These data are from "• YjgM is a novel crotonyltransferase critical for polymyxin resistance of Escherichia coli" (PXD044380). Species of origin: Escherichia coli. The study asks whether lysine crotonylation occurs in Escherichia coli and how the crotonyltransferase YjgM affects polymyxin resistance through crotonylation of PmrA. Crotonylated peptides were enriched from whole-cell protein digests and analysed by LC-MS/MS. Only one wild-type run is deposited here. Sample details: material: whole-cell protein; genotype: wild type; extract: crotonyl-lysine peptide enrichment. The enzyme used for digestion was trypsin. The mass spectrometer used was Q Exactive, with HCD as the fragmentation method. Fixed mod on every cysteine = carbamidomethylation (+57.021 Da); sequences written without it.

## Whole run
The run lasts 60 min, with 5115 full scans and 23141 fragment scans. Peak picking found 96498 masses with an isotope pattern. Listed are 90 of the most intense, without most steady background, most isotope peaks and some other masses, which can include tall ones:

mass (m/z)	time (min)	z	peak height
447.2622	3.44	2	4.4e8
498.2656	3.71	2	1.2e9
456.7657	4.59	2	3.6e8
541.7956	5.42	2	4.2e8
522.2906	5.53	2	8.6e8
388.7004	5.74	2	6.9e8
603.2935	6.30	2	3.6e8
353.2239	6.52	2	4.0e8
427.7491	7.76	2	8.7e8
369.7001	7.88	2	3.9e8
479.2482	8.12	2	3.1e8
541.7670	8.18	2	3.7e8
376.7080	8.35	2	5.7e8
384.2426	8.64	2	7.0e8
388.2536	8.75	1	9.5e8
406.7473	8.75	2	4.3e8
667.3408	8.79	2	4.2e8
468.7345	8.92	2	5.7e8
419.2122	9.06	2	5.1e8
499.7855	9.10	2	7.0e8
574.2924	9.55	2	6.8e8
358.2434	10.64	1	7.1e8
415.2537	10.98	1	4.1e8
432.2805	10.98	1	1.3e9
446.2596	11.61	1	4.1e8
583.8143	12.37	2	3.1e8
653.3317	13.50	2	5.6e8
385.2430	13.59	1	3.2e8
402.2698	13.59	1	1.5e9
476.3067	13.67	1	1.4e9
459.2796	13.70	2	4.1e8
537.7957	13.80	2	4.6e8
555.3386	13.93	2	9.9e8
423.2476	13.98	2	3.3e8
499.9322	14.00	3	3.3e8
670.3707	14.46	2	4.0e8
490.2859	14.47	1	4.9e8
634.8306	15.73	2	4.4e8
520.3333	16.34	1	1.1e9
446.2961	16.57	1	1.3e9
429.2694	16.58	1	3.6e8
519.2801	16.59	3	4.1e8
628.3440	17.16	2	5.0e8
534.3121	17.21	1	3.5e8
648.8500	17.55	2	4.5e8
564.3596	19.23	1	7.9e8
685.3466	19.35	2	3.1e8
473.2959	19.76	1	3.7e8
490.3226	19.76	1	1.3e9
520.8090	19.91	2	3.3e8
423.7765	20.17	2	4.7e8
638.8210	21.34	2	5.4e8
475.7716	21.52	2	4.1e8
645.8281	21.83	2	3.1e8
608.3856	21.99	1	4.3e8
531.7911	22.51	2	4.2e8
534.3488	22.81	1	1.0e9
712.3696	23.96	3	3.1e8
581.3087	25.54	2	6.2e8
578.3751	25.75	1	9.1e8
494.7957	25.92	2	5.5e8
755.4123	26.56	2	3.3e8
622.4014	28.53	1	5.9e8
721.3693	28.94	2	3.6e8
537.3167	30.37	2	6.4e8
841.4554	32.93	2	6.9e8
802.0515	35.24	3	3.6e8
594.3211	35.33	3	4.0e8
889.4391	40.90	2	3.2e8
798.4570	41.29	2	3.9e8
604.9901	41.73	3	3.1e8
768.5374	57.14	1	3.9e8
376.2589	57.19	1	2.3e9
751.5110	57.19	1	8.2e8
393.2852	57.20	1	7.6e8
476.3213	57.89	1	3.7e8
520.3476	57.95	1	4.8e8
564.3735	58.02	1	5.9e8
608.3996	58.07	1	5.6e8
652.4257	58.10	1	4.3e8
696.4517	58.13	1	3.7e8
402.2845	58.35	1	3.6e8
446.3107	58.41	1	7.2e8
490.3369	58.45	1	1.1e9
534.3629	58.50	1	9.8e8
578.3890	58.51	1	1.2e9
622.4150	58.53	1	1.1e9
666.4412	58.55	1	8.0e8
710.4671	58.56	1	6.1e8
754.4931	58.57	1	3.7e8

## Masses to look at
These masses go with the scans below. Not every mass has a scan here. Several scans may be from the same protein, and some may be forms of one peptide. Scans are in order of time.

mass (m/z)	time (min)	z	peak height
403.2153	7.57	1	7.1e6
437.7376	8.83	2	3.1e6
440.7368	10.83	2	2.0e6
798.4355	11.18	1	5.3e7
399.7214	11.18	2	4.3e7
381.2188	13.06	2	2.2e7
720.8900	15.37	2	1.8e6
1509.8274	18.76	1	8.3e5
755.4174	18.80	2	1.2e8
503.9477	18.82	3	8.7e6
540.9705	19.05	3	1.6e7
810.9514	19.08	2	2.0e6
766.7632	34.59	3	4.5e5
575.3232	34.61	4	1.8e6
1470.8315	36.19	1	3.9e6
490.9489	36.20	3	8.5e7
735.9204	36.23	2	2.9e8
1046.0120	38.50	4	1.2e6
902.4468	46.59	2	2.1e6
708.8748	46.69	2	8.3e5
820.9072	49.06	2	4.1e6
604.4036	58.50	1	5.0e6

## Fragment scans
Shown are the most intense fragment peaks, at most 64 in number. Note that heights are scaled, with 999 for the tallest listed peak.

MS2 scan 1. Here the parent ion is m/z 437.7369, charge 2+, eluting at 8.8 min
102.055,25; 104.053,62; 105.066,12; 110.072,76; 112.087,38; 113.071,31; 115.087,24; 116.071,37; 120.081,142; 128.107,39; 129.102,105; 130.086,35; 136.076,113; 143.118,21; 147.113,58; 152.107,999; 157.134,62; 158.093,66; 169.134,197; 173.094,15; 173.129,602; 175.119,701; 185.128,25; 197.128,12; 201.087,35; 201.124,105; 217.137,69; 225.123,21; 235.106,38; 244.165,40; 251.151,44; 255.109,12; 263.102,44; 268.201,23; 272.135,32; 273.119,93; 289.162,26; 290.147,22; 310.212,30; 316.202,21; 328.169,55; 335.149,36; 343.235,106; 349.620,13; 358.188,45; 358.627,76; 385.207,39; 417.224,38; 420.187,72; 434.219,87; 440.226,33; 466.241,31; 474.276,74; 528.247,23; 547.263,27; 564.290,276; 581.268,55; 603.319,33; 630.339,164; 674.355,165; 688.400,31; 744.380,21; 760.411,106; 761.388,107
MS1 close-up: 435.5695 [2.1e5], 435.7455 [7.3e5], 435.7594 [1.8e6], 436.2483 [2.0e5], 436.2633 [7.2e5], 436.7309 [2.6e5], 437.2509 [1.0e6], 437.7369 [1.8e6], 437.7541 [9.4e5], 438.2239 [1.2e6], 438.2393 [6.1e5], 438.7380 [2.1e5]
Fragment matches: 147.113 (y(1)); 343.235 (y(2)); 474.276 (y(3)); 603.319 (y(4)); 674.355 (y(5)); 201.124 (b(2)); 129.102 (y(1)-H2O); 130.086 (y(1)-NH3); 173.129 (a(2)); 244.165 (a(3)); 528.247 (internal AEMK[Crotonyl]); 102.055 (imm(E)); 104.053 (imm(M))
Potential peptides:
1) SIAEMK[Crotonyl]K: likely

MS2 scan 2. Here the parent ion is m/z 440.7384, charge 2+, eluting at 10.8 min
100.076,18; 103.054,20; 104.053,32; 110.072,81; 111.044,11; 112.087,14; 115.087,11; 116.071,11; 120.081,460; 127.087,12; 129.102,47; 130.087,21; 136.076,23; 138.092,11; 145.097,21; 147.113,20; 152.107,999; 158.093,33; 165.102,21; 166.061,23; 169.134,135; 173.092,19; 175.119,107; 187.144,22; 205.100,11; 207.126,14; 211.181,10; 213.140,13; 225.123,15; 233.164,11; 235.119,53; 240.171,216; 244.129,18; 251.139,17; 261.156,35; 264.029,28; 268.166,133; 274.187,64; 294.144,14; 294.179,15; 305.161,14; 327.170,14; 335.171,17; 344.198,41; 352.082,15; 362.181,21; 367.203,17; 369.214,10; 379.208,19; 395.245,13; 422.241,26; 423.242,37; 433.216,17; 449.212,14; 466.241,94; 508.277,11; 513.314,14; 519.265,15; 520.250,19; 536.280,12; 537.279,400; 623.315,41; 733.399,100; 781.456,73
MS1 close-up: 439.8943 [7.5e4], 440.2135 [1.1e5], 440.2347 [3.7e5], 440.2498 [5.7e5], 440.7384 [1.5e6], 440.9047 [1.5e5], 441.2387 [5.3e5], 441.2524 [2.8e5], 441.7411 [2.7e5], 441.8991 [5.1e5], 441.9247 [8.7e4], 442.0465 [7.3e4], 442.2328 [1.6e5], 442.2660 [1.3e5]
Fragment matches: 175.119 (y(1)); 379.208 (y(3)); 466.241 (y(4)); 537.279 (y(5)); 733.399 (y(6)); 367.203 (y(6)++); 344.198 (b(2)); 158.093 (y(1)-NH3); 305.161 (y(2)-NH3); 362.181 (y(3)-NH3); 449.212 (y(4)-NH3); 519.265 (y(5)-H2O); 520.250 (y(5)-NH3); 327.170 (b(2)-NH3); 112.087 (imm(R-NH3)); 120.081 (imm(F))
Potential peptides:
1) FK[Crotonyl]ASGFR: very likely

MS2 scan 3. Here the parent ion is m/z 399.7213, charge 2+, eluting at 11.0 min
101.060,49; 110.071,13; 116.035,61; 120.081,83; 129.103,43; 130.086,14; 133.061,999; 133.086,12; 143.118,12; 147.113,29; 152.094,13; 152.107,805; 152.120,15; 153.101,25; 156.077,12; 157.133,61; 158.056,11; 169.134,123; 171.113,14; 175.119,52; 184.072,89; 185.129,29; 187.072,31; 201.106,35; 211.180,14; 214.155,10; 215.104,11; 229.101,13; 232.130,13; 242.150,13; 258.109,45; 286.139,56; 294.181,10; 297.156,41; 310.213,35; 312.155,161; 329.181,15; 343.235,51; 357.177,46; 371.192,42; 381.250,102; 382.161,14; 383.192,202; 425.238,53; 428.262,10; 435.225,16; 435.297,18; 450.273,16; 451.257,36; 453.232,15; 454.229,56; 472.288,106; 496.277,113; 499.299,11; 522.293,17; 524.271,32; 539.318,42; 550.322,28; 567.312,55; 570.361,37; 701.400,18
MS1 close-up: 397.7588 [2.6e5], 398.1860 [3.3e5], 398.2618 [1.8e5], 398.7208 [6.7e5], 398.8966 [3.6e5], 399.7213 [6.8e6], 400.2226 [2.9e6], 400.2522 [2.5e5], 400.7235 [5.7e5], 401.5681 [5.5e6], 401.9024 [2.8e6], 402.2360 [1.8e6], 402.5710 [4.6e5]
Fragment matches: 133.061 (y(1)); 232.130 (y(2)); 185.129 (b(2)); 381.250 (b(3)); 496.277 (b(4)); 567.312 (b(5)); 116.035 (y(1)-NH3); 215.104 (y(2)-NH3); 286.139 (y(3)-NH3); 157.133 (a(2)); 539.318 (a(5)); 383.192 (internal K[Crotonyl]DA); 425.238 (internal LK[Crotonyl]D)
Potential peptides:
1) ALK[Crotonyl]DAVN: near certain

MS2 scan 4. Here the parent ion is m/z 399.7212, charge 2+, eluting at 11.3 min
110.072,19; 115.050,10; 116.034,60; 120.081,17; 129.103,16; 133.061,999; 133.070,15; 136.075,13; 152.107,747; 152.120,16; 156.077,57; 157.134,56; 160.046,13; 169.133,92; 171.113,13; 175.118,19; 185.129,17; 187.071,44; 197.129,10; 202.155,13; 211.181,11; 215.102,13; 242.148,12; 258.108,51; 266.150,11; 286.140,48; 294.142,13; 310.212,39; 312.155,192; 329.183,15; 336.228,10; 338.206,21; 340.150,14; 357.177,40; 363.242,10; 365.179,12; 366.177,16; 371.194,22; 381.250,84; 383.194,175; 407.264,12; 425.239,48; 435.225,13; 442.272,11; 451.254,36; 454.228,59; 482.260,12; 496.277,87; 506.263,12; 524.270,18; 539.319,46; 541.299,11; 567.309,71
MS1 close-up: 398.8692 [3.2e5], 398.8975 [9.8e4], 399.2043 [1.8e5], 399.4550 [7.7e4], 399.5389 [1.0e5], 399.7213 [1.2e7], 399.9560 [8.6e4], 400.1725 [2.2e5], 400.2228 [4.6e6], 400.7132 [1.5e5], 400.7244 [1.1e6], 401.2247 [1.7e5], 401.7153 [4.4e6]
Same precursor as scan 3 and at about the same time. The peaks in common include that scan's b(2), b(3), b(4), b(5) and y(1).
Fragment matches: 133.061 (y(1)); 185.129 (b(2)); 381.250 (b(3)); 496.277 (b(4)); 567.309 (b(5)); 115.050 (y(1)-H2O); 116.034 (y(1)-NH3); 215.102 (y(2)-NH3); 286.140 (y(3)-NH3); 363.242 (b(3)-H2O); 157.134 (a(2)); 539.319 (a(5)); 171.113 (internal AV); 187.071 (internal DA); 310.212 (internal LK[Crotonyl]); 312.155 (internal K[Crotonyl]D); 383.194 (internal K[Crotonyl]DA); 425.239 (internal LK[Crotonyl]D); 482.260 (internal K[Crotonyl]DAV)
Potential peptides:
1) ALK[Crotonyl]DAVN: very likely

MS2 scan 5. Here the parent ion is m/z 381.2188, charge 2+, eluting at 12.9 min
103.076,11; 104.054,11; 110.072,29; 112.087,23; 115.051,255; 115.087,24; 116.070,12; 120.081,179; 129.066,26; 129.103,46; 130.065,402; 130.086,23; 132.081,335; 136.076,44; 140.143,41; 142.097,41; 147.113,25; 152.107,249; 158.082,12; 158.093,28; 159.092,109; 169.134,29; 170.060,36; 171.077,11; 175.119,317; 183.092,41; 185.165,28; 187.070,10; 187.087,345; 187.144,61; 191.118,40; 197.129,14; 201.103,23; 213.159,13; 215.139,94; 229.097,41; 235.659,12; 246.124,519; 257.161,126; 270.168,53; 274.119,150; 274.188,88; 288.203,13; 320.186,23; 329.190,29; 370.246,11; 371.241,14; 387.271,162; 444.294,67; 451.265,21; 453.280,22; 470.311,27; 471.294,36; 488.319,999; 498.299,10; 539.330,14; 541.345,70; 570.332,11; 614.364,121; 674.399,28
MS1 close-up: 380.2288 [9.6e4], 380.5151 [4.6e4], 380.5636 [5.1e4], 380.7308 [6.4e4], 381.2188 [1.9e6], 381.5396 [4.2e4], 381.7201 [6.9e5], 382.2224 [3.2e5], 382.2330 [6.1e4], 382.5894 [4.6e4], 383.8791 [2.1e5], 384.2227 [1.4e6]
Fragment matches: none made
Potential peptides: no reliable match

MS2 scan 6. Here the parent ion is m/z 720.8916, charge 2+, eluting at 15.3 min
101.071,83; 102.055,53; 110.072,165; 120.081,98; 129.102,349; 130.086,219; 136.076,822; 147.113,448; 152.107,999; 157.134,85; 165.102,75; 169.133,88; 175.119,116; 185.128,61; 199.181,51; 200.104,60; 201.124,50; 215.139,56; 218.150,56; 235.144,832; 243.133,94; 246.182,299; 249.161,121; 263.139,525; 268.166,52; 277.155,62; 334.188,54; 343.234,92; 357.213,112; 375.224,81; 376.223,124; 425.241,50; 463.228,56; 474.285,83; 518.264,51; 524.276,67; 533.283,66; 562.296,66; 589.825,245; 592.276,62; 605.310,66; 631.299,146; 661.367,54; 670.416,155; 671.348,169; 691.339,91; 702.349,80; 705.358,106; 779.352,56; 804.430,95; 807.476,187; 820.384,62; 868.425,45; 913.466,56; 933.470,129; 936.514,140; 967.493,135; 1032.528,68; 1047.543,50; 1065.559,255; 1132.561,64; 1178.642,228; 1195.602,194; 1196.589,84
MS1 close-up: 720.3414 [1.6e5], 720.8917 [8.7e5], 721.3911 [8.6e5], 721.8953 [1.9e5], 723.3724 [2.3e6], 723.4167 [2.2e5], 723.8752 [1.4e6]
Fragment matches: 147.113 (y(1)); 246.182 (y(2)); 375.224 (y(3)); 670.416 (y(5)); 807.476 (y(6)); 936.514 (y(7)); 1065.559 (y(8)); 533.283 (y(8)++); 1178.642 (y(9)); 589.825 (y(9)++); 263.139 (b(2)); 376.223 (b(3)); 967.493 (b(7)); 1195.602 (b(9)); 129.102 (y(1)-H2O); 130.086 (y(1)-NH3); 357.213 (y(3)-H2O); 1047.543 (y(8)-H2O); 524.276 (y(8)-H2O++); 235.144 (a(2)); 215.139 (internal LE-CO); 243.133 (internal LE); 249.161 (internal YL-CO); 277.155 (internal YL); 334.188 (internal HK[Crotonyl]); 425.241 (internal K[Crotonyl]VE); 463.228 (internal EHK[Crotonyl]); 562.296 (internal EHK[Crotonyl]V); 592.276 (internal EEHK[Crotonyl]); 102.055 (imm(E)); 110.072 (imm(H)); 136.076 (imm(Y))
Potential peptides:
1) VYLEEHK[Crotonyl]VEVK: near certain

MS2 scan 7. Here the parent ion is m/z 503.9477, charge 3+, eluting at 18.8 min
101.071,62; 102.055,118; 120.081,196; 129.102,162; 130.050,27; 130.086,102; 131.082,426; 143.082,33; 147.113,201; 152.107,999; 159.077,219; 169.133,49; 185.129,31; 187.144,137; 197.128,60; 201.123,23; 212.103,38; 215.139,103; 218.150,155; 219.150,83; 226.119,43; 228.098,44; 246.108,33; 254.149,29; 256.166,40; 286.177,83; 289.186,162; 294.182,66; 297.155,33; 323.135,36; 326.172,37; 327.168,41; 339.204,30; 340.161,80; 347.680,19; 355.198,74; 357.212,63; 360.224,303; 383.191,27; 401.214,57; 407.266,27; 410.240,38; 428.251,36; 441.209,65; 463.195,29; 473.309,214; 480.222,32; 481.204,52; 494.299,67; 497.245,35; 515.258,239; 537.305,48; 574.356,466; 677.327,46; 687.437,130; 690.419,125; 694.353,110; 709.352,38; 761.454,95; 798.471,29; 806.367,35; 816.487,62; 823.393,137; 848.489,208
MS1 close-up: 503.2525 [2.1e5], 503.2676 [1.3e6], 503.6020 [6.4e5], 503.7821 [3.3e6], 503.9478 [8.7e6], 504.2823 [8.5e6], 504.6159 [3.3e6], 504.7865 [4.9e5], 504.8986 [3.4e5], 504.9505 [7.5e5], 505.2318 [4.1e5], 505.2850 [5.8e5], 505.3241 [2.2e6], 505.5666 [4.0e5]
Fragment matches: 147.113 (y(1)); 218.150 (y(2)); 289.186 (y(3)); 360.224 (y(4)); 473.309 (y(5)); 574.356 (y(6)); 687.437 (y(7)); 816.487 (y(8)); 212.103 (b(2)); 340.161 (b(3)); 441.209 (b(4)); 694.353 (b(6)); 347.680 (b(6)++); 823.393 (b(7)); 129.102 (y(1)-H2O); 130.086 (y(1)-NH3); 201.123 (y(2)-NH3); 798.471 (y(8)-H2O); 323.135 (b(3)-NH3); 480.222 (b(5)-H2O); 481.204 (b(5)-NH3); 677.327 (b(6)-NH3); 806.367 (b(7)-NH3); 256.166 (internal IAA); 286.177 (internal TIA); 327.168 (internal PQT); 355.198 (internal TGK[Crotonyl]); 357.212 (internal TIAA); 383.191 (internal GK[Crotonyl]E); 709.352 (internal PQTGK[Crotonyl]E); 101.071 (imm(Q)); 102.055 (imm(E))
Potential peptides:
1) NPQTGK[Crotonyl]EITIAAAK: near certain

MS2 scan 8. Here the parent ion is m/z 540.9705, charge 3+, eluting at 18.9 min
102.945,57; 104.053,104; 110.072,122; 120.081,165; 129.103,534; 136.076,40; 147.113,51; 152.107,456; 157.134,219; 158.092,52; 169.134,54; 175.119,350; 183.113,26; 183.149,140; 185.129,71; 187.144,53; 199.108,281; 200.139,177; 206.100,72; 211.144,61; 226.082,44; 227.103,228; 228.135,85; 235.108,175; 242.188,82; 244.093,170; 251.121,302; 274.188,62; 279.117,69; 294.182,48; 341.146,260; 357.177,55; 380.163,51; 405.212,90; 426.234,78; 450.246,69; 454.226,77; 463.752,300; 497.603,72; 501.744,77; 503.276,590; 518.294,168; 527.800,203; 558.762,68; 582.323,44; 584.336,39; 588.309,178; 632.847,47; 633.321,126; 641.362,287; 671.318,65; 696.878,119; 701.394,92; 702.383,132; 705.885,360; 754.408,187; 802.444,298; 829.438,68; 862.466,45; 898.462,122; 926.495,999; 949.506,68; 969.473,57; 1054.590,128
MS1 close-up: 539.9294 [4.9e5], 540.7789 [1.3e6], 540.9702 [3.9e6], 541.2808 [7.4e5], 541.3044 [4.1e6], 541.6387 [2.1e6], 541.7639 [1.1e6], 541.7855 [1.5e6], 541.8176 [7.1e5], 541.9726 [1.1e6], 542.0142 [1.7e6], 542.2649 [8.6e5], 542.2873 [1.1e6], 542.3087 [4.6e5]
Fragment matches: 175.119 (y(1)); 405.212 (y(3)); 518.294 (y(4)); 633.321 (y(5)); 829.438 (y(6)); 926.495 (y(7)); 463.752 (y(7)++); 1054.590 (y(8)); 527.800 (y(8)++); 584.336 (y(9)++); 641.362 (y(10)++); 705.885 (y(11)++); 754.408 (y(12)++); 503.276 (y(12)+++); 211.144 (b(2)); 454.226 (b(4)); 158.092 (y(1)-NH3); 632.847 (y(10)-NH3++); 696.878 (y(11)-H2O++); 183.149 (a(2)); 426.234 (a(4)); 341.146 (internal PEN); 357.177 (internal ENL); 582.323 (internal PENLK)
Potential peptides:
1) LPENLKPK[Crotonyl]DITER: near certain

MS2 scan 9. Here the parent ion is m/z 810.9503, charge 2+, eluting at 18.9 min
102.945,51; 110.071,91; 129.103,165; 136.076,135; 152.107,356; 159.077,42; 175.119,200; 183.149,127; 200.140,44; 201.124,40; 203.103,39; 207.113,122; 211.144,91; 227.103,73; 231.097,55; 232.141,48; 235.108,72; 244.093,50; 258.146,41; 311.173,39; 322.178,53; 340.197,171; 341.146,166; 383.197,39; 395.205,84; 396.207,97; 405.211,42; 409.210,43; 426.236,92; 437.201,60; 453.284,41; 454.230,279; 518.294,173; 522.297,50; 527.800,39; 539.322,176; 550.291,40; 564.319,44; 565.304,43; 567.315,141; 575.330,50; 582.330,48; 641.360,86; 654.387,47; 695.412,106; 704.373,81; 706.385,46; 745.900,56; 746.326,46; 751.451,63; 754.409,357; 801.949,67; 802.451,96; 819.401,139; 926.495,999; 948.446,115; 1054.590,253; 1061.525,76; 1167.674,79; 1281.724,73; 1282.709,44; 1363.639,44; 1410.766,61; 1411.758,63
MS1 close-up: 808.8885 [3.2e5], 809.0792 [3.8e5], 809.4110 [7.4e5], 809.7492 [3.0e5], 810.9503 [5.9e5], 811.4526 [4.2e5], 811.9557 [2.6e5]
Same neutral mass as scan 8, in a different charge state and at about the same time. Shared peaks include scan 8's y(1), y(3), y(4), y(7), y(8), y(8)++, y(10)++ and y(12)++.
Fragment matches: 175.119 (y(1)); 405.211 (y(3)); 518.294 (y(4)); 926.495 (y(7)); 1054.590 (y(8)); 527.800 (y(8)++); 1167.674 (y(9)); 1281.724 (y(10)); 641.360 (y(10)++); 1410.766 (y(11)); 754.409 (y(12)++); 211.144 (b(2)); 454.230 (b(4)); 567.315 (b(5)); 695.412 (b(6)); 575.330 (y(9)-H2O++); 745.900 (y(12)-NH3++); 322.178 (b(3)-H2O); 437.201 (b(4)-NH3); 550.291 (b(5)-NH3); 183.149 (a(2)); 426.236 (a(4)); 539.322 (a(5)); 801.949 (p-H2O++); 203.103 (internal TE-CO); 227.103 (internal PE); 231.097 (internal TE); 244.093 (internal EN); 341.146 (internal PEN); 409.210 (internal PK[Crotonyl]D); 453.284 (internal NLKP); 522.297 (internal PK[Crotonyl]DI); 802.451 (p-H2O++ isotope); 1411.758 (y(11) isotope)
Potential peptides:
1) LPENLKPK[Crotonyl]DITER: near certain

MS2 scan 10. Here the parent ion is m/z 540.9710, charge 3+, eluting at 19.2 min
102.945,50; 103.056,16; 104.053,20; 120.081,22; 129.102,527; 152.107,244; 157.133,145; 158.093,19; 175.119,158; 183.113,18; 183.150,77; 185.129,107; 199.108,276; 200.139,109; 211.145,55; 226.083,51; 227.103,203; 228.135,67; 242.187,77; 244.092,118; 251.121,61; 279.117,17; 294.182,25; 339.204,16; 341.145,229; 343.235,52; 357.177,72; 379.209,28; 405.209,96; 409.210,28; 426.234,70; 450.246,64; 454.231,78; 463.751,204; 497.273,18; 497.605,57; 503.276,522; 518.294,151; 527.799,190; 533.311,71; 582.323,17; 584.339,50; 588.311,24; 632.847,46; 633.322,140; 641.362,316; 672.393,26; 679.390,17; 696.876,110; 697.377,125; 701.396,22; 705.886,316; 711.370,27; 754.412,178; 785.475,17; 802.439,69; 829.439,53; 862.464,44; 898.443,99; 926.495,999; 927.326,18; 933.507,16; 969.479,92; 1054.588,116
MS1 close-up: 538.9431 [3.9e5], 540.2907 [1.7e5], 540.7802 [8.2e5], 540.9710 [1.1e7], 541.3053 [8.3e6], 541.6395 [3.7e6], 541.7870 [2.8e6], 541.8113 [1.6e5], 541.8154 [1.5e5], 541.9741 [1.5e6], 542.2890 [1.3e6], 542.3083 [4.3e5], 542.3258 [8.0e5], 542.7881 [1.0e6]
Same precursor as scan 8 and at about the same time. Recurring here: scan 8's y(7)++, y(8), y(8)++, y(9)++, y(10)++, y(11)++, y(12)++ and y(12)+++.
Fragment matches: 175.119 (y(1)); 405.209 (y(3)); 518.294 (y(4)); 633.322 (y(5)); 829.439 (y(6)); 926.495 (y(7)); 463.751 (y(7)++); 1054.588 (y(8)); 527.799 (y(8)++); 584.339 (y(9)++); 641.362 (y(10)++); 705.886 (y(11)++); 754.412 (y(12)++); 503.276 (y(12)+++); 211.145 (b(2)); 454.231 (b(4)); 158.093 (y(1)-NH3); 632.847 (y(10)-NH3++); 696.876 (y(11)-H2O++); 697.377 (y(11)-NH3++); 339.204 (b(6)-H2O++); 183.150 (a(2)); 426.234 (a(4)); 199.108 (internal PE-CO); 200.139 (internal NL-CO); 226.083 (internal EN-H2O); 227.103 (internal PE); 228.135 (internal NL); 242.187 (internal LK); 244.092 (internal EN); 294.182 (internal PK[Crotonyl]); 341.145 (internal PEN); 357.177 (internal ENL); 409.210 (internal PK[Crotonyl]D); 582.323 (internal PENLK)
Potential peptides:
1) LPENLKPK[Crotonyl]DITER: near certain

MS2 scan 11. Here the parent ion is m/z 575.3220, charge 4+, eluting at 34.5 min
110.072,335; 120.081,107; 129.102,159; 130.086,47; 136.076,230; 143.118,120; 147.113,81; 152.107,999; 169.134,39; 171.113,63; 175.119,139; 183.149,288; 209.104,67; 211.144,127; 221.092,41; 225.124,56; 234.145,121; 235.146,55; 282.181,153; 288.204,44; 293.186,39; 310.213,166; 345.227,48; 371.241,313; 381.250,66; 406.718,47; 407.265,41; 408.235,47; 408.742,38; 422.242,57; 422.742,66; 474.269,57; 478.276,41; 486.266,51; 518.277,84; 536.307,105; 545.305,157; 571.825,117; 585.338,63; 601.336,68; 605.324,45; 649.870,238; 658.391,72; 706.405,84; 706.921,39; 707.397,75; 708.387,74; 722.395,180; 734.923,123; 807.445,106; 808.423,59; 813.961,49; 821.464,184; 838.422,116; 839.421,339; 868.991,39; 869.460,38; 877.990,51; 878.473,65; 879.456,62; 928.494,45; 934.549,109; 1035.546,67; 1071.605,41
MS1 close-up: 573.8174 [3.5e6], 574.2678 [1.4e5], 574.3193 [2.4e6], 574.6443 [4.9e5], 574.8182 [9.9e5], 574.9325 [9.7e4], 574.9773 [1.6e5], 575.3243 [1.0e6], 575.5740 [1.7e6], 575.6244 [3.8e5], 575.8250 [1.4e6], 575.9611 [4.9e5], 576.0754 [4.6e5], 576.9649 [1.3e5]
Fragment matches: 175.119 (y(1)); 371.241 (y(2)); 486.266 (y(3)); 585.338 (y(4)); 722.395 (y(5)); 821.464 (y(6)); 934.549 (y(7)); 1071.605 (y(8)); 536.307 (y(8)++); 571.825 (y(9)++); 649.870 (y(11)++); 734.923 (y(13)++); 813.961 (y(15)++); 877.990 (y(17)++); 211.144 (b(2)); 282.181 (b(3)); 381.250 (b(4)); 601.336 (b(6)); 869.460 (b(10)-H2O); 183.149 (a(2)); 143.118 (internal AV-CO); 171.113 (internal AV); 209.104 (internal AH); 221.092 (internal YG); 110.072 (imm(H)); 136.076 (imm(Y))
Potential peptides:
1) PIAVYGAGTGLGVAHLVHVDK[Crotonyl]R: very likely

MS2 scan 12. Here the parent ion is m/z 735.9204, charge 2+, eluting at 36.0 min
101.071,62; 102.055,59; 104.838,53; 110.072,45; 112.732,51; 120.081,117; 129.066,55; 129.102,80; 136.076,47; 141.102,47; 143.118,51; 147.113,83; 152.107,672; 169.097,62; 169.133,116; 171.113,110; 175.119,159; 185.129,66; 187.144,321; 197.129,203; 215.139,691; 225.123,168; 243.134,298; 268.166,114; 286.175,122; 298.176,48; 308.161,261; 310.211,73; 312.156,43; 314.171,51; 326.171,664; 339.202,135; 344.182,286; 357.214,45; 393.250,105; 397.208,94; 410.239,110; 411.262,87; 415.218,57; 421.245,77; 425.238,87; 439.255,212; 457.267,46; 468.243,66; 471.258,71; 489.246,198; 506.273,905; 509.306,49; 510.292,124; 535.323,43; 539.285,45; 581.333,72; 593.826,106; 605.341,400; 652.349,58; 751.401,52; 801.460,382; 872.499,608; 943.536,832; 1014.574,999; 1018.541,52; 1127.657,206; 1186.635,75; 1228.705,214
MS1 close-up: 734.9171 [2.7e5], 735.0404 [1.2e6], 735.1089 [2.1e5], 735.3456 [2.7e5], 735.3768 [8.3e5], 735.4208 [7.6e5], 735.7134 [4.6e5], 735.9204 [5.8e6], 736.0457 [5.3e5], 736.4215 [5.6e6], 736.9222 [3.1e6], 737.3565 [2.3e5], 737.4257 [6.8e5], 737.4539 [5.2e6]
Fragment matches: 175.119 (y(1)); 506.273 (y(4)); 605.341 (y(5)); 801.460 (y(6)); 872.499 (y(7)); 943.536 (y(8)); 1014.574 (y(9)); 1127.657 (y(10)); 1228.705 (y(11)); 243.134 (b(2)); 344.182 (b(3)); 457.267 (b(4)); 489.246 (y(4)-NH3); 225.123 (b(2)-H2O); 326.171 (b(3)-H2O); 439.255 (b(4)-H2O); 510.292 (b(5)-H2O); 581.333 (b(6)-H2O); 425.238 (b(8)-NH3++); 102.055 (a(1)); 215.139 (a(2)); 169.133 (internal VP-CO); 185.129 (internal IA); 197.129 (internal VP); 268.166 (internal AK[Crotonyl]); 286.175 (internal TIA); 339.202 (internal AAK[Crotonyl]); 357.214 (internal TIAA); 393.250 (internal K[Crotonyl]VP); 410.239 (internal AAAK[Crotonyl]); 120.081 (imm(F))
Potential peptides:
1) EITIAAAK[Crotonyl]VPSFR: near certain

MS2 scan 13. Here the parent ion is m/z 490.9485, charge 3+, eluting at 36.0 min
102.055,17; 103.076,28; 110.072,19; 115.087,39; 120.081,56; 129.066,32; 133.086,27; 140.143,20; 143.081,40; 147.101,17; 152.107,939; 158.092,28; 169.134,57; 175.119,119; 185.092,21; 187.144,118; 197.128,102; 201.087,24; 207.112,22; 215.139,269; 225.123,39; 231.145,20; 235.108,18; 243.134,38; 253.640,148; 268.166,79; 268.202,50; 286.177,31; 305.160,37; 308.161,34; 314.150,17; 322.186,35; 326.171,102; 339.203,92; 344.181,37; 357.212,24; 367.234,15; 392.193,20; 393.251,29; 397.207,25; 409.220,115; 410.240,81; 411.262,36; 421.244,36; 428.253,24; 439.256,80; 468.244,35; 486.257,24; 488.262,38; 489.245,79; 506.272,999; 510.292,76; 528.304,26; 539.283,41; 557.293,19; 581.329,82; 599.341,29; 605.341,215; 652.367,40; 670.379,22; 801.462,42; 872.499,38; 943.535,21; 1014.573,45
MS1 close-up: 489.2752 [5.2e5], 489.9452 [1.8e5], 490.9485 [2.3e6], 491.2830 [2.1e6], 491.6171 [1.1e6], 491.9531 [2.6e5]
The same neutral mass as scan 12, at another charge and at about the same time. Shared peaks include scan 12's b(3), y(1), y(4), y(5), y(6), y(7), y(8) and y(9).
Fragment matches: 175.119 (y(1)); 322.186 (y(2)); 409.220 (y(3)); 506.272 (y(4)); 253.640 (y(4)++); 605.341 (y(5)); 801.462 (y(6)); 872.499 (y(7)); 943.535 (y(8)); 1014.573 (y(9)); 410.240 (y(11)+++); 243.134 (b(2)); 344.181 (b(3)); 528.304 (b(5)); 599.341 (b(6)); 670.379 (b(7)); 158.092 (y(1)-NH3); 305.160 (y(2)-NH3); 392.193 (y(3)-NH3); 488.262 (y(4)-H2O); 489.245 (y(4)-NH3); 225.123 (b(2)-H2O); 326.171 (b(3)-H2O); 439.256 (b(4)-H2O); 510.292 (b(5)-H2O); 581.329 (b(6)-H2O); 652.367 (b(7)-H2O); 102.055 (a(1)); 215.139 (a(2)); 115.087 (internal AA-CO); 143.081 (internal AA); 169.134 (internal VP-CO); 185.092 (internal PS); 197.128 (internal VP); 207.112 (internal SF-CO); 235.108 (internal SF); 268.166 (internal AK[Crotonyl]); 286.177 (internal TIA); 339.203 (internal AAK[Crotonyl]); 357.212 (internal TIAA); 367.234 (internal AK[Crotonyl]V); 393.251 (internal K[Crotonyl]VP); 120.081 (imm(F))
Potential peptides:
1) EITIAAAK[Crotonyl]VPSFR: near certain

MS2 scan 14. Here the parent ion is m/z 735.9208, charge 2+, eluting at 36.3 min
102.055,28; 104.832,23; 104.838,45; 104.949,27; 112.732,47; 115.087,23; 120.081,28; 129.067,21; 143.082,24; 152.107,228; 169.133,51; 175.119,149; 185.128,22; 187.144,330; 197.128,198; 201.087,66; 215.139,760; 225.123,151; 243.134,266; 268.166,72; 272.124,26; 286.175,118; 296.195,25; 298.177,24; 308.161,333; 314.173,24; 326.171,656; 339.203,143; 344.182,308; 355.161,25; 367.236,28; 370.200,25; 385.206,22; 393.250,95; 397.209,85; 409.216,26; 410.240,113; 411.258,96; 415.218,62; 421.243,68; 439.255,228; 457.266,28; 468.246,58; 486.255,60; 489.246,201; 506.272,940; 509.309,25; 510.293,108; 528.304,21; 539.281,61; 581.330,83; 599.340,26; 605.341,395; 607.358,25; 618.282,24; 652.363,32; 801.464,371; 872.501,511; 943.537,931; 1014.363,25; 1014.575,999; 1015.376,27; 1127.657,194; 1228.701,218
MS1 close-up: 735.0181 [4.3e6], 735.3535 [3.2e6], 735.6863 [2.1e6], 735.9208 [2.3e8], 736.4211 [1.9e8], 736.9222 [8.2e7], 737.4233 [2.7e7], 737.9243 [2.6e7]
The same precursor as scan 12 and at about the same time. Shared peaks include that scan's y(4), y(5), y(6), y(7), y(8), y(9), y(10) and y(11).
Fragment matches: 175.119 (y(1)); 409.216 (y(3)); 506.272 (y(4)); 605.341 (y(5)); 801.464 (y(6)); 872.501 (y(7)); 943.537 (y(8)); 1014.575 (y(9)); 1127.657 (y(10)); 1228.701 (y(11)); 243.134 (b(2)); 344.182 (b(3)); 457.266 (b(4)); 528.304 (b(5)); 599.340 (b(6)); 489.246 (y(4)-NH3); 225.123 (b(2)-H2O); 326.171 (b(3)-H2O); 439.255 (b(4)-H2O); 510.293 (b(5)-H2O); 581.330 (b(6)-H2O); 652.363 (b(7)-H2O); 102.055 (a(1)); 215.139 (a(2)); 115.087 (internal AA-CO); 143.082 (internal AA); 169.133 (internal VP-CO); 185.128 (internal IA); 197.128 (internal VP); 268.166 (internal AK[Crotonyl]); 286.175 (internal TIA); 296.195 (internal K[Crotonyl]V); 339.203 (internal AAK[Crotonyl]); 367.236 (internal AK[Crotonyl]V); 393.250 (internal K[Crotonyl]VP); 410.240 (internal AAAK[Crotonyl]); 120.081 (imm(F))
Potential peptides:
1) EITIAAAK[Crotonyl]VPSFR: near certain

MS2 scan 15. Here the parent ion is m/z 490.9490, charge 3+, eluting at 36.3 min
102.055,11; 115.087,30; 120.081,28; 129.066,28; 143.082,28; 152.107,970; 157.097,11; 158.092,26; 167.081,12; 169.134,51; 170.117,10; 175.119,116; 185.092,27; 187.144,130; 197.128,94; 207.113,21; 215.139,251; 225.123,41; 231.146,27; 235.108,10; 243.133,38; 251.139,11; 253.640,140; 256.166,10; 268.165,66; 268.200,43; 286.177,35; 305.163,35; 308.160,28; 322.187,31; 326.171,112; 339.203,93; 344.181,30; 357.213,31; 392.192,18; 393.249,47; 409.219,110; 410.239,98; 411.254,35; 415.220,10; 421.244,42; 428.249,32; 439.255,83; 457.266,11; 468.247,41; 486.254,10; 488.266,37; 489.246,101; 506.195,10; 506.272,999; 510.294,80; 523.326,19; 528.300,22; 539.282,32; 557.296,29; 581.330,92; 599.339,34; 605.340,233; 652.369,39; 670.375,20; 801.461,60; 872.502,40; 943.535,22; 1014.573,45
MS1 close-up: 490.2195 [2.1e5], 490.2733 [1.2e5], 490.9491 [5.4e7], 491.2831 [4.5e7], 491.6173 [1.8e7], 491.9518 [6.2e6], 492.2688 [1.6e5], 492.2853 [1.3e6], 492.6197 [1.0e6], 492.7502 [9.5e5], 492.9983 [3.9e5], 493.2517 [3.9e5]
The same neutral mass as scan 12, at another charge and at about the same time. Shared peaks include that scan's b(4), y(1), y(4), y(5), y(6), y(7), y(8) and y(9).
Fragment matches: 175.119 (y(1)); 322.187 (y(2)); 409.219 (y(3)); 506.272 (y(4)); 253.640 (y(4)++); 605.340 (y(5)); 801.461 (y(6)); 872.502 (y(7)); 943.535 (y(8)); 1014.573 (y(9)); 410.239 (y(11)+++); 243.133 (b(2)); 344.181 (b(3)); 457.266 (b(4)); 528.300 (b(5)); 599.339 (b(6)); 670.375 (b(7)); 158.092 (y(1)-NH3); 305.163 (y(2)-NH3); 392.192 (y(3)-NH3); 488.266 (y(4)-H2O); 489.246 (y(4)-NH3); 225.123 (b(2)-H2O); 326.171 (b(3)-H2O); 439.255 (b(4)-H2O); 510.294 (b(5)-H2O); 581.330 (b(6)-H2O); 652.369 (b(7)-H2O); 102.055 (a(1)); 215.139 (a(2)); 115.087 (internal AA-CO); 143.082 (internal AA); 157.097 (internal PS-CO); 167.081 (internal PS-H2O); 169.134 (internal VP-CO); 185.092 (internal PS); 197.128 (internal VP); 207.113 (internal SF-CO); 235.108 (internal SF); 256.166 (internal IAA); 268.165 (internal AK[Crotonyl]); 286.177 (internal TIA); 339.203 (internal AAK[Crotonyl]); 357.213 (internal TIAA); 393.249 (internal K[Crotonyl]VP); 120.081 (imm(F))
Potential peptides:
1) EITIAAAK[Crotonyl]VPSFR: near certain

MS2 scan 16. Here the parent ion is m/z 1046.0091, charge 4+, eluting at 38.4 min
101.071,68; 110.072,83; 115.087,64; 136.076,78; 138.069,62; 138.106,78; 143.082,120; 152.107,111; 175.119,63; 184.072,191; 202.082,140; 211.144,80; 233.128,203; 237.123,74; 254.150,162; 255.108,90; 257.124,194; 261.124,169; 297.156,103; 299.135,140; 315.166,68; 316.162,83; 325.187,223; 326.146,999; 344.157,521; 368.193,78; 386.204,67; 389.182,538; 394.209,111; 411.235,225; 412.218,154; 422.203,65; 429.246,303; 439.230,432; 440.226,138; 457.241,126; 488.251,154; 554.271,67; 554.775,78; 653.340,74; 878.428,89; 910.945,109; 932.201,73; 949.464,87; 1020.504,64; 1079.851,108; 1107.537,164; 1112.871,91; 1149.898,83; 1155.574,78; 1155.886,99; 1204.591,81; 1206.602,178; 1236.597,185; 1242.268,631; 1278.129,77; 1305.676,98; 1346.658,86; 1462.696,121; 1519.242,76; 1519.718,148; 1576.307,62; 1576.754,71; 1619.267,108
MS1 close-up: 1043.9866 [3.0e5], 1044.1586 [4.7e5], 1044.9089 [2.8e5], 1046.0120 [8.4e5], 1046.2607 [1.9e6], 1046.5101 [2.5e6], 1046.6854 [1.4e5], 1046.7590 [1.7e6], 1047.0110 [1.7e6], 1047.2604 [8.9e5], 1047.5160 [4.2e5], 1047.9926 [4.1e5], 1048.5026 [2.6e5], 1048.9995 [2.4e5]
Fragment matches: none made
Potential peptides: not identified

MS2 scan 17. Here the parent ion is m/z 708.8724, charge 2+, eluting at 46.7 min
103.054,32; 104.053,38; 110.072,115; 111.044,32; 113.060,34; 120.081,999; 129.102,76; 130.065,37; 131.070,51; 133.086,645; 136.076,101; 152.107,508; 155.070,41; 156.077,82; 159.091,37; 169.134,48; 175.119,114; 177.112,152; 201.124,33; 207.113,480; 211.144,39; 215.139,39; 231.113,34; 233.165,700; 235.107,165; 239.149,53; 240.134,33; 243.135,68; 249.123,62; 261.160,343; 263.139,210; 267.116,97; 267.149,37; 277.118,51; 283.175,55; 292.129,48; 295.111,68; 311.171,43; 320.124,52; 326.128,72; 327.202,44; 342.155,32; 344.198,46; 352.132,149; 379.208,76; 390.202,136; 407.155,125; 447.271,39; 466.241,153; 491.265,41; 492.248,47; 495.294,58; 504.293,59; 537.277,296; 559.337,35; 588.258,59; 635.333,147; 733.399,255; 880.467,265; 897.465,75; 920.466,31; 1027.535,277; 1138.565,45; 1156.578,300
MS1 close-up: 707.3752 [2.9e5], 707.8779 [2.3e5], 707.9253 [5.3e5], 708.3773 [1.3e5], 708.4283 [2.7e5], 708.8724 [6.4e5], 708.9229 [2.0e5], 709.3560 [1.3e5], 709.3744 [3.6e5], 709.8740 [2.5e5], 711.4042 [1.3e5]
Relative to scan 2, the neutral mass is about 536.27 Da heavier. Recurring here: that scan's y(1), y(3), y(4) and y(6). Shifted by that mass, divided by the ion's charge: scan 2's b(2) to 880.467 (b(6) here), y(6)++ to 635.333 (y(10)++ here).
Fragment matches: 175.119 (y(1)); 379.208 (y(3)); 466.241 (y(4)); 733.399 (y(6)); 1027.535 (y(8)); 1156.578 (y(9)); 635.333 (y(10)++); 261.160 (b(2)); 390.202 (b(3)); 880.467 (b(6)); 1138.565 (y(9)-H2O); 233.165 (a(2)); 215.139 (internal LE-CO); 243.135 (internal LE); 249.123 (internal EF-CO); 277.118 (internal EF); 292.129 (internal SGF); 344.198 (internal FK[Crotonyl]); 491.265 (internal FFK[Crotonyl]); 120.081 (imm(F))
Potential peptides:
1) FLEFFK[Crotonyl]ASGFR: near certain

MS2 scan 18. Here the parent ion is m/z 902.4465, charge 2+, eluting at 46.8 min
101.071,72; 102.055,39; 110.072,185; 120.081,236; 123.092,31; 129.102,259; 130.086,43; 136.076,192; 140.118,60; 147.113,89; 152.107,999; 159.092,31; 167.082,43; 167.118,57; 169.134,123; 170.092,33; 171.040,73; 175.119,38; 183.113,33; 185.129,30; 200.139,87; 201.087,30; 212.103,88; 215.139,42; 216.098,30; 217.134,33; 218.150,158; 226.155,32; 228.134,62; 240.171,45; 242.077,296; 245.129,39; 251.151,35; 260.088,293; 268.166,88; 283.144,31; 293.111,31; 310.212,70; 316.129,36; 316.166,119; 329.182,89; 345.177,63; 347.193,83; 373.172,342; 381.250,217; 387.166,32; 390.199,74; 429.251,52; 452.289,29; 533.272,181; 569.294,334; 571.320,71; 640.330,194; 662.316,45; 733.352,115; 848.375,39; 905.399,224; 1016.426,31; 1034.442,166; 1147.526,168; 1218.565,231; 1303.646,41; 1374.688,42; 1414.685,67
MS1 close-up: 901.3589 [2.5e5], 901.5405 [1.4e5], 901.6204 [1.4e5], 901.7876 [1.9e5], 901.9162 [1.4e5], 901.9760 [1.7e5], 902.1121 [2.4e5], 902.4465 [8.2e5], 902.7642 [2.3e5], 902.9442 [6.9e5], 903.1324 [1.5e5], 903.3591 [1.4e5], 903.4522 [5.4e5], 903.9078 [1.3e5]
Fragment matches: none made
Potential peptides: none found

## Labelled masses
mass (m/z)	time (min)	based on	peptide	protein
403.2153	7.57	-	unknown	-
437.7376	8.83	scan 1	SIAEMK[Crotonyl]K (uncertain)	glk, if the peptide is right
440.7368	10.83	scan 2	FK[Crotonyl]ASGFR	glk
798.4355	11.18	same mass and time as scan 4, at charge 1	ALK[Crotonyl]DAVN	hupB
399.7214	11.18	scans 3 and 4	ALK[Crotonyl]DAVN	hupB
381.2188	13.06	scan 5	unknown	-
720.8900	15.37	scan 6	VYLEEHK[Crotonyl]VEVK	glk
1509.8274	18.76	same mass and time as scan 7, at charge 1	NPQTGK[Crotonyl]EITIAAAK	hupB
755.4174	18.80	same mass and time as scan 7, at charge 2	NPQTGK[Crotonyl]EITIAAAK	hupB
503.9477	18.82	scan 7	NPQTGK[Crotonyl]EITIAAAK	hupB
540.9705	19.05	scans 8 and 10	LPENLKPK[Crotonyl]DITER	glk
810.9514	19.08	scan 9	LPENLKPK[Crotonyl]DITER	glk
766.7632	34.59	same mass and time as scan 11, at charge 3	PIAVYGAGTGLGVAHLVHVDK[Crotonyl]R	glk
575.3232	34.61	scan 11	PIAVYGAGTGLGVAHLVHVDK[Crotonyl]R	glk
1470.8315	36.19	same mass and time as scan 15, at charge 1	EITIAAAK[Crotonyl]VPSFR	hupB
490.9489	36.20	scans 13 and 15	EITIAAAK[Crotonyl]VPSFR	hupB
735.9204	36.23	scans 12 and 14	EITIAAAK[Crotonyl]VPSFR	hupB
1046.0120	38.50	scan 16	unknown	-
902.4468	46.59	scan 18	unknown	-
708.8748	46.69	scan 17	FLEFFK[Crotonyl]ASGFR	glk
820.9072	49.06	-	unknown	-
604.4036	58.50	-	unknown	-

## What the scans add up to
- Scans 2, 6, 8, 9, 10, 11 and 17: 5 peptides of Glucokinase (glk, P0A6V9). These scans cover residues 47-57, 129-150, 209-221 and 268-278 of its 321 residues. Scan 1 may belong here too.
- Scans 3, 4, 7, 12, 13, 14 and 15: 3 peptides of DNA-binding protein HU-beta (hupB, P0ACF6). These scans cover residues 62-80 and 84-90 of its 90 residues.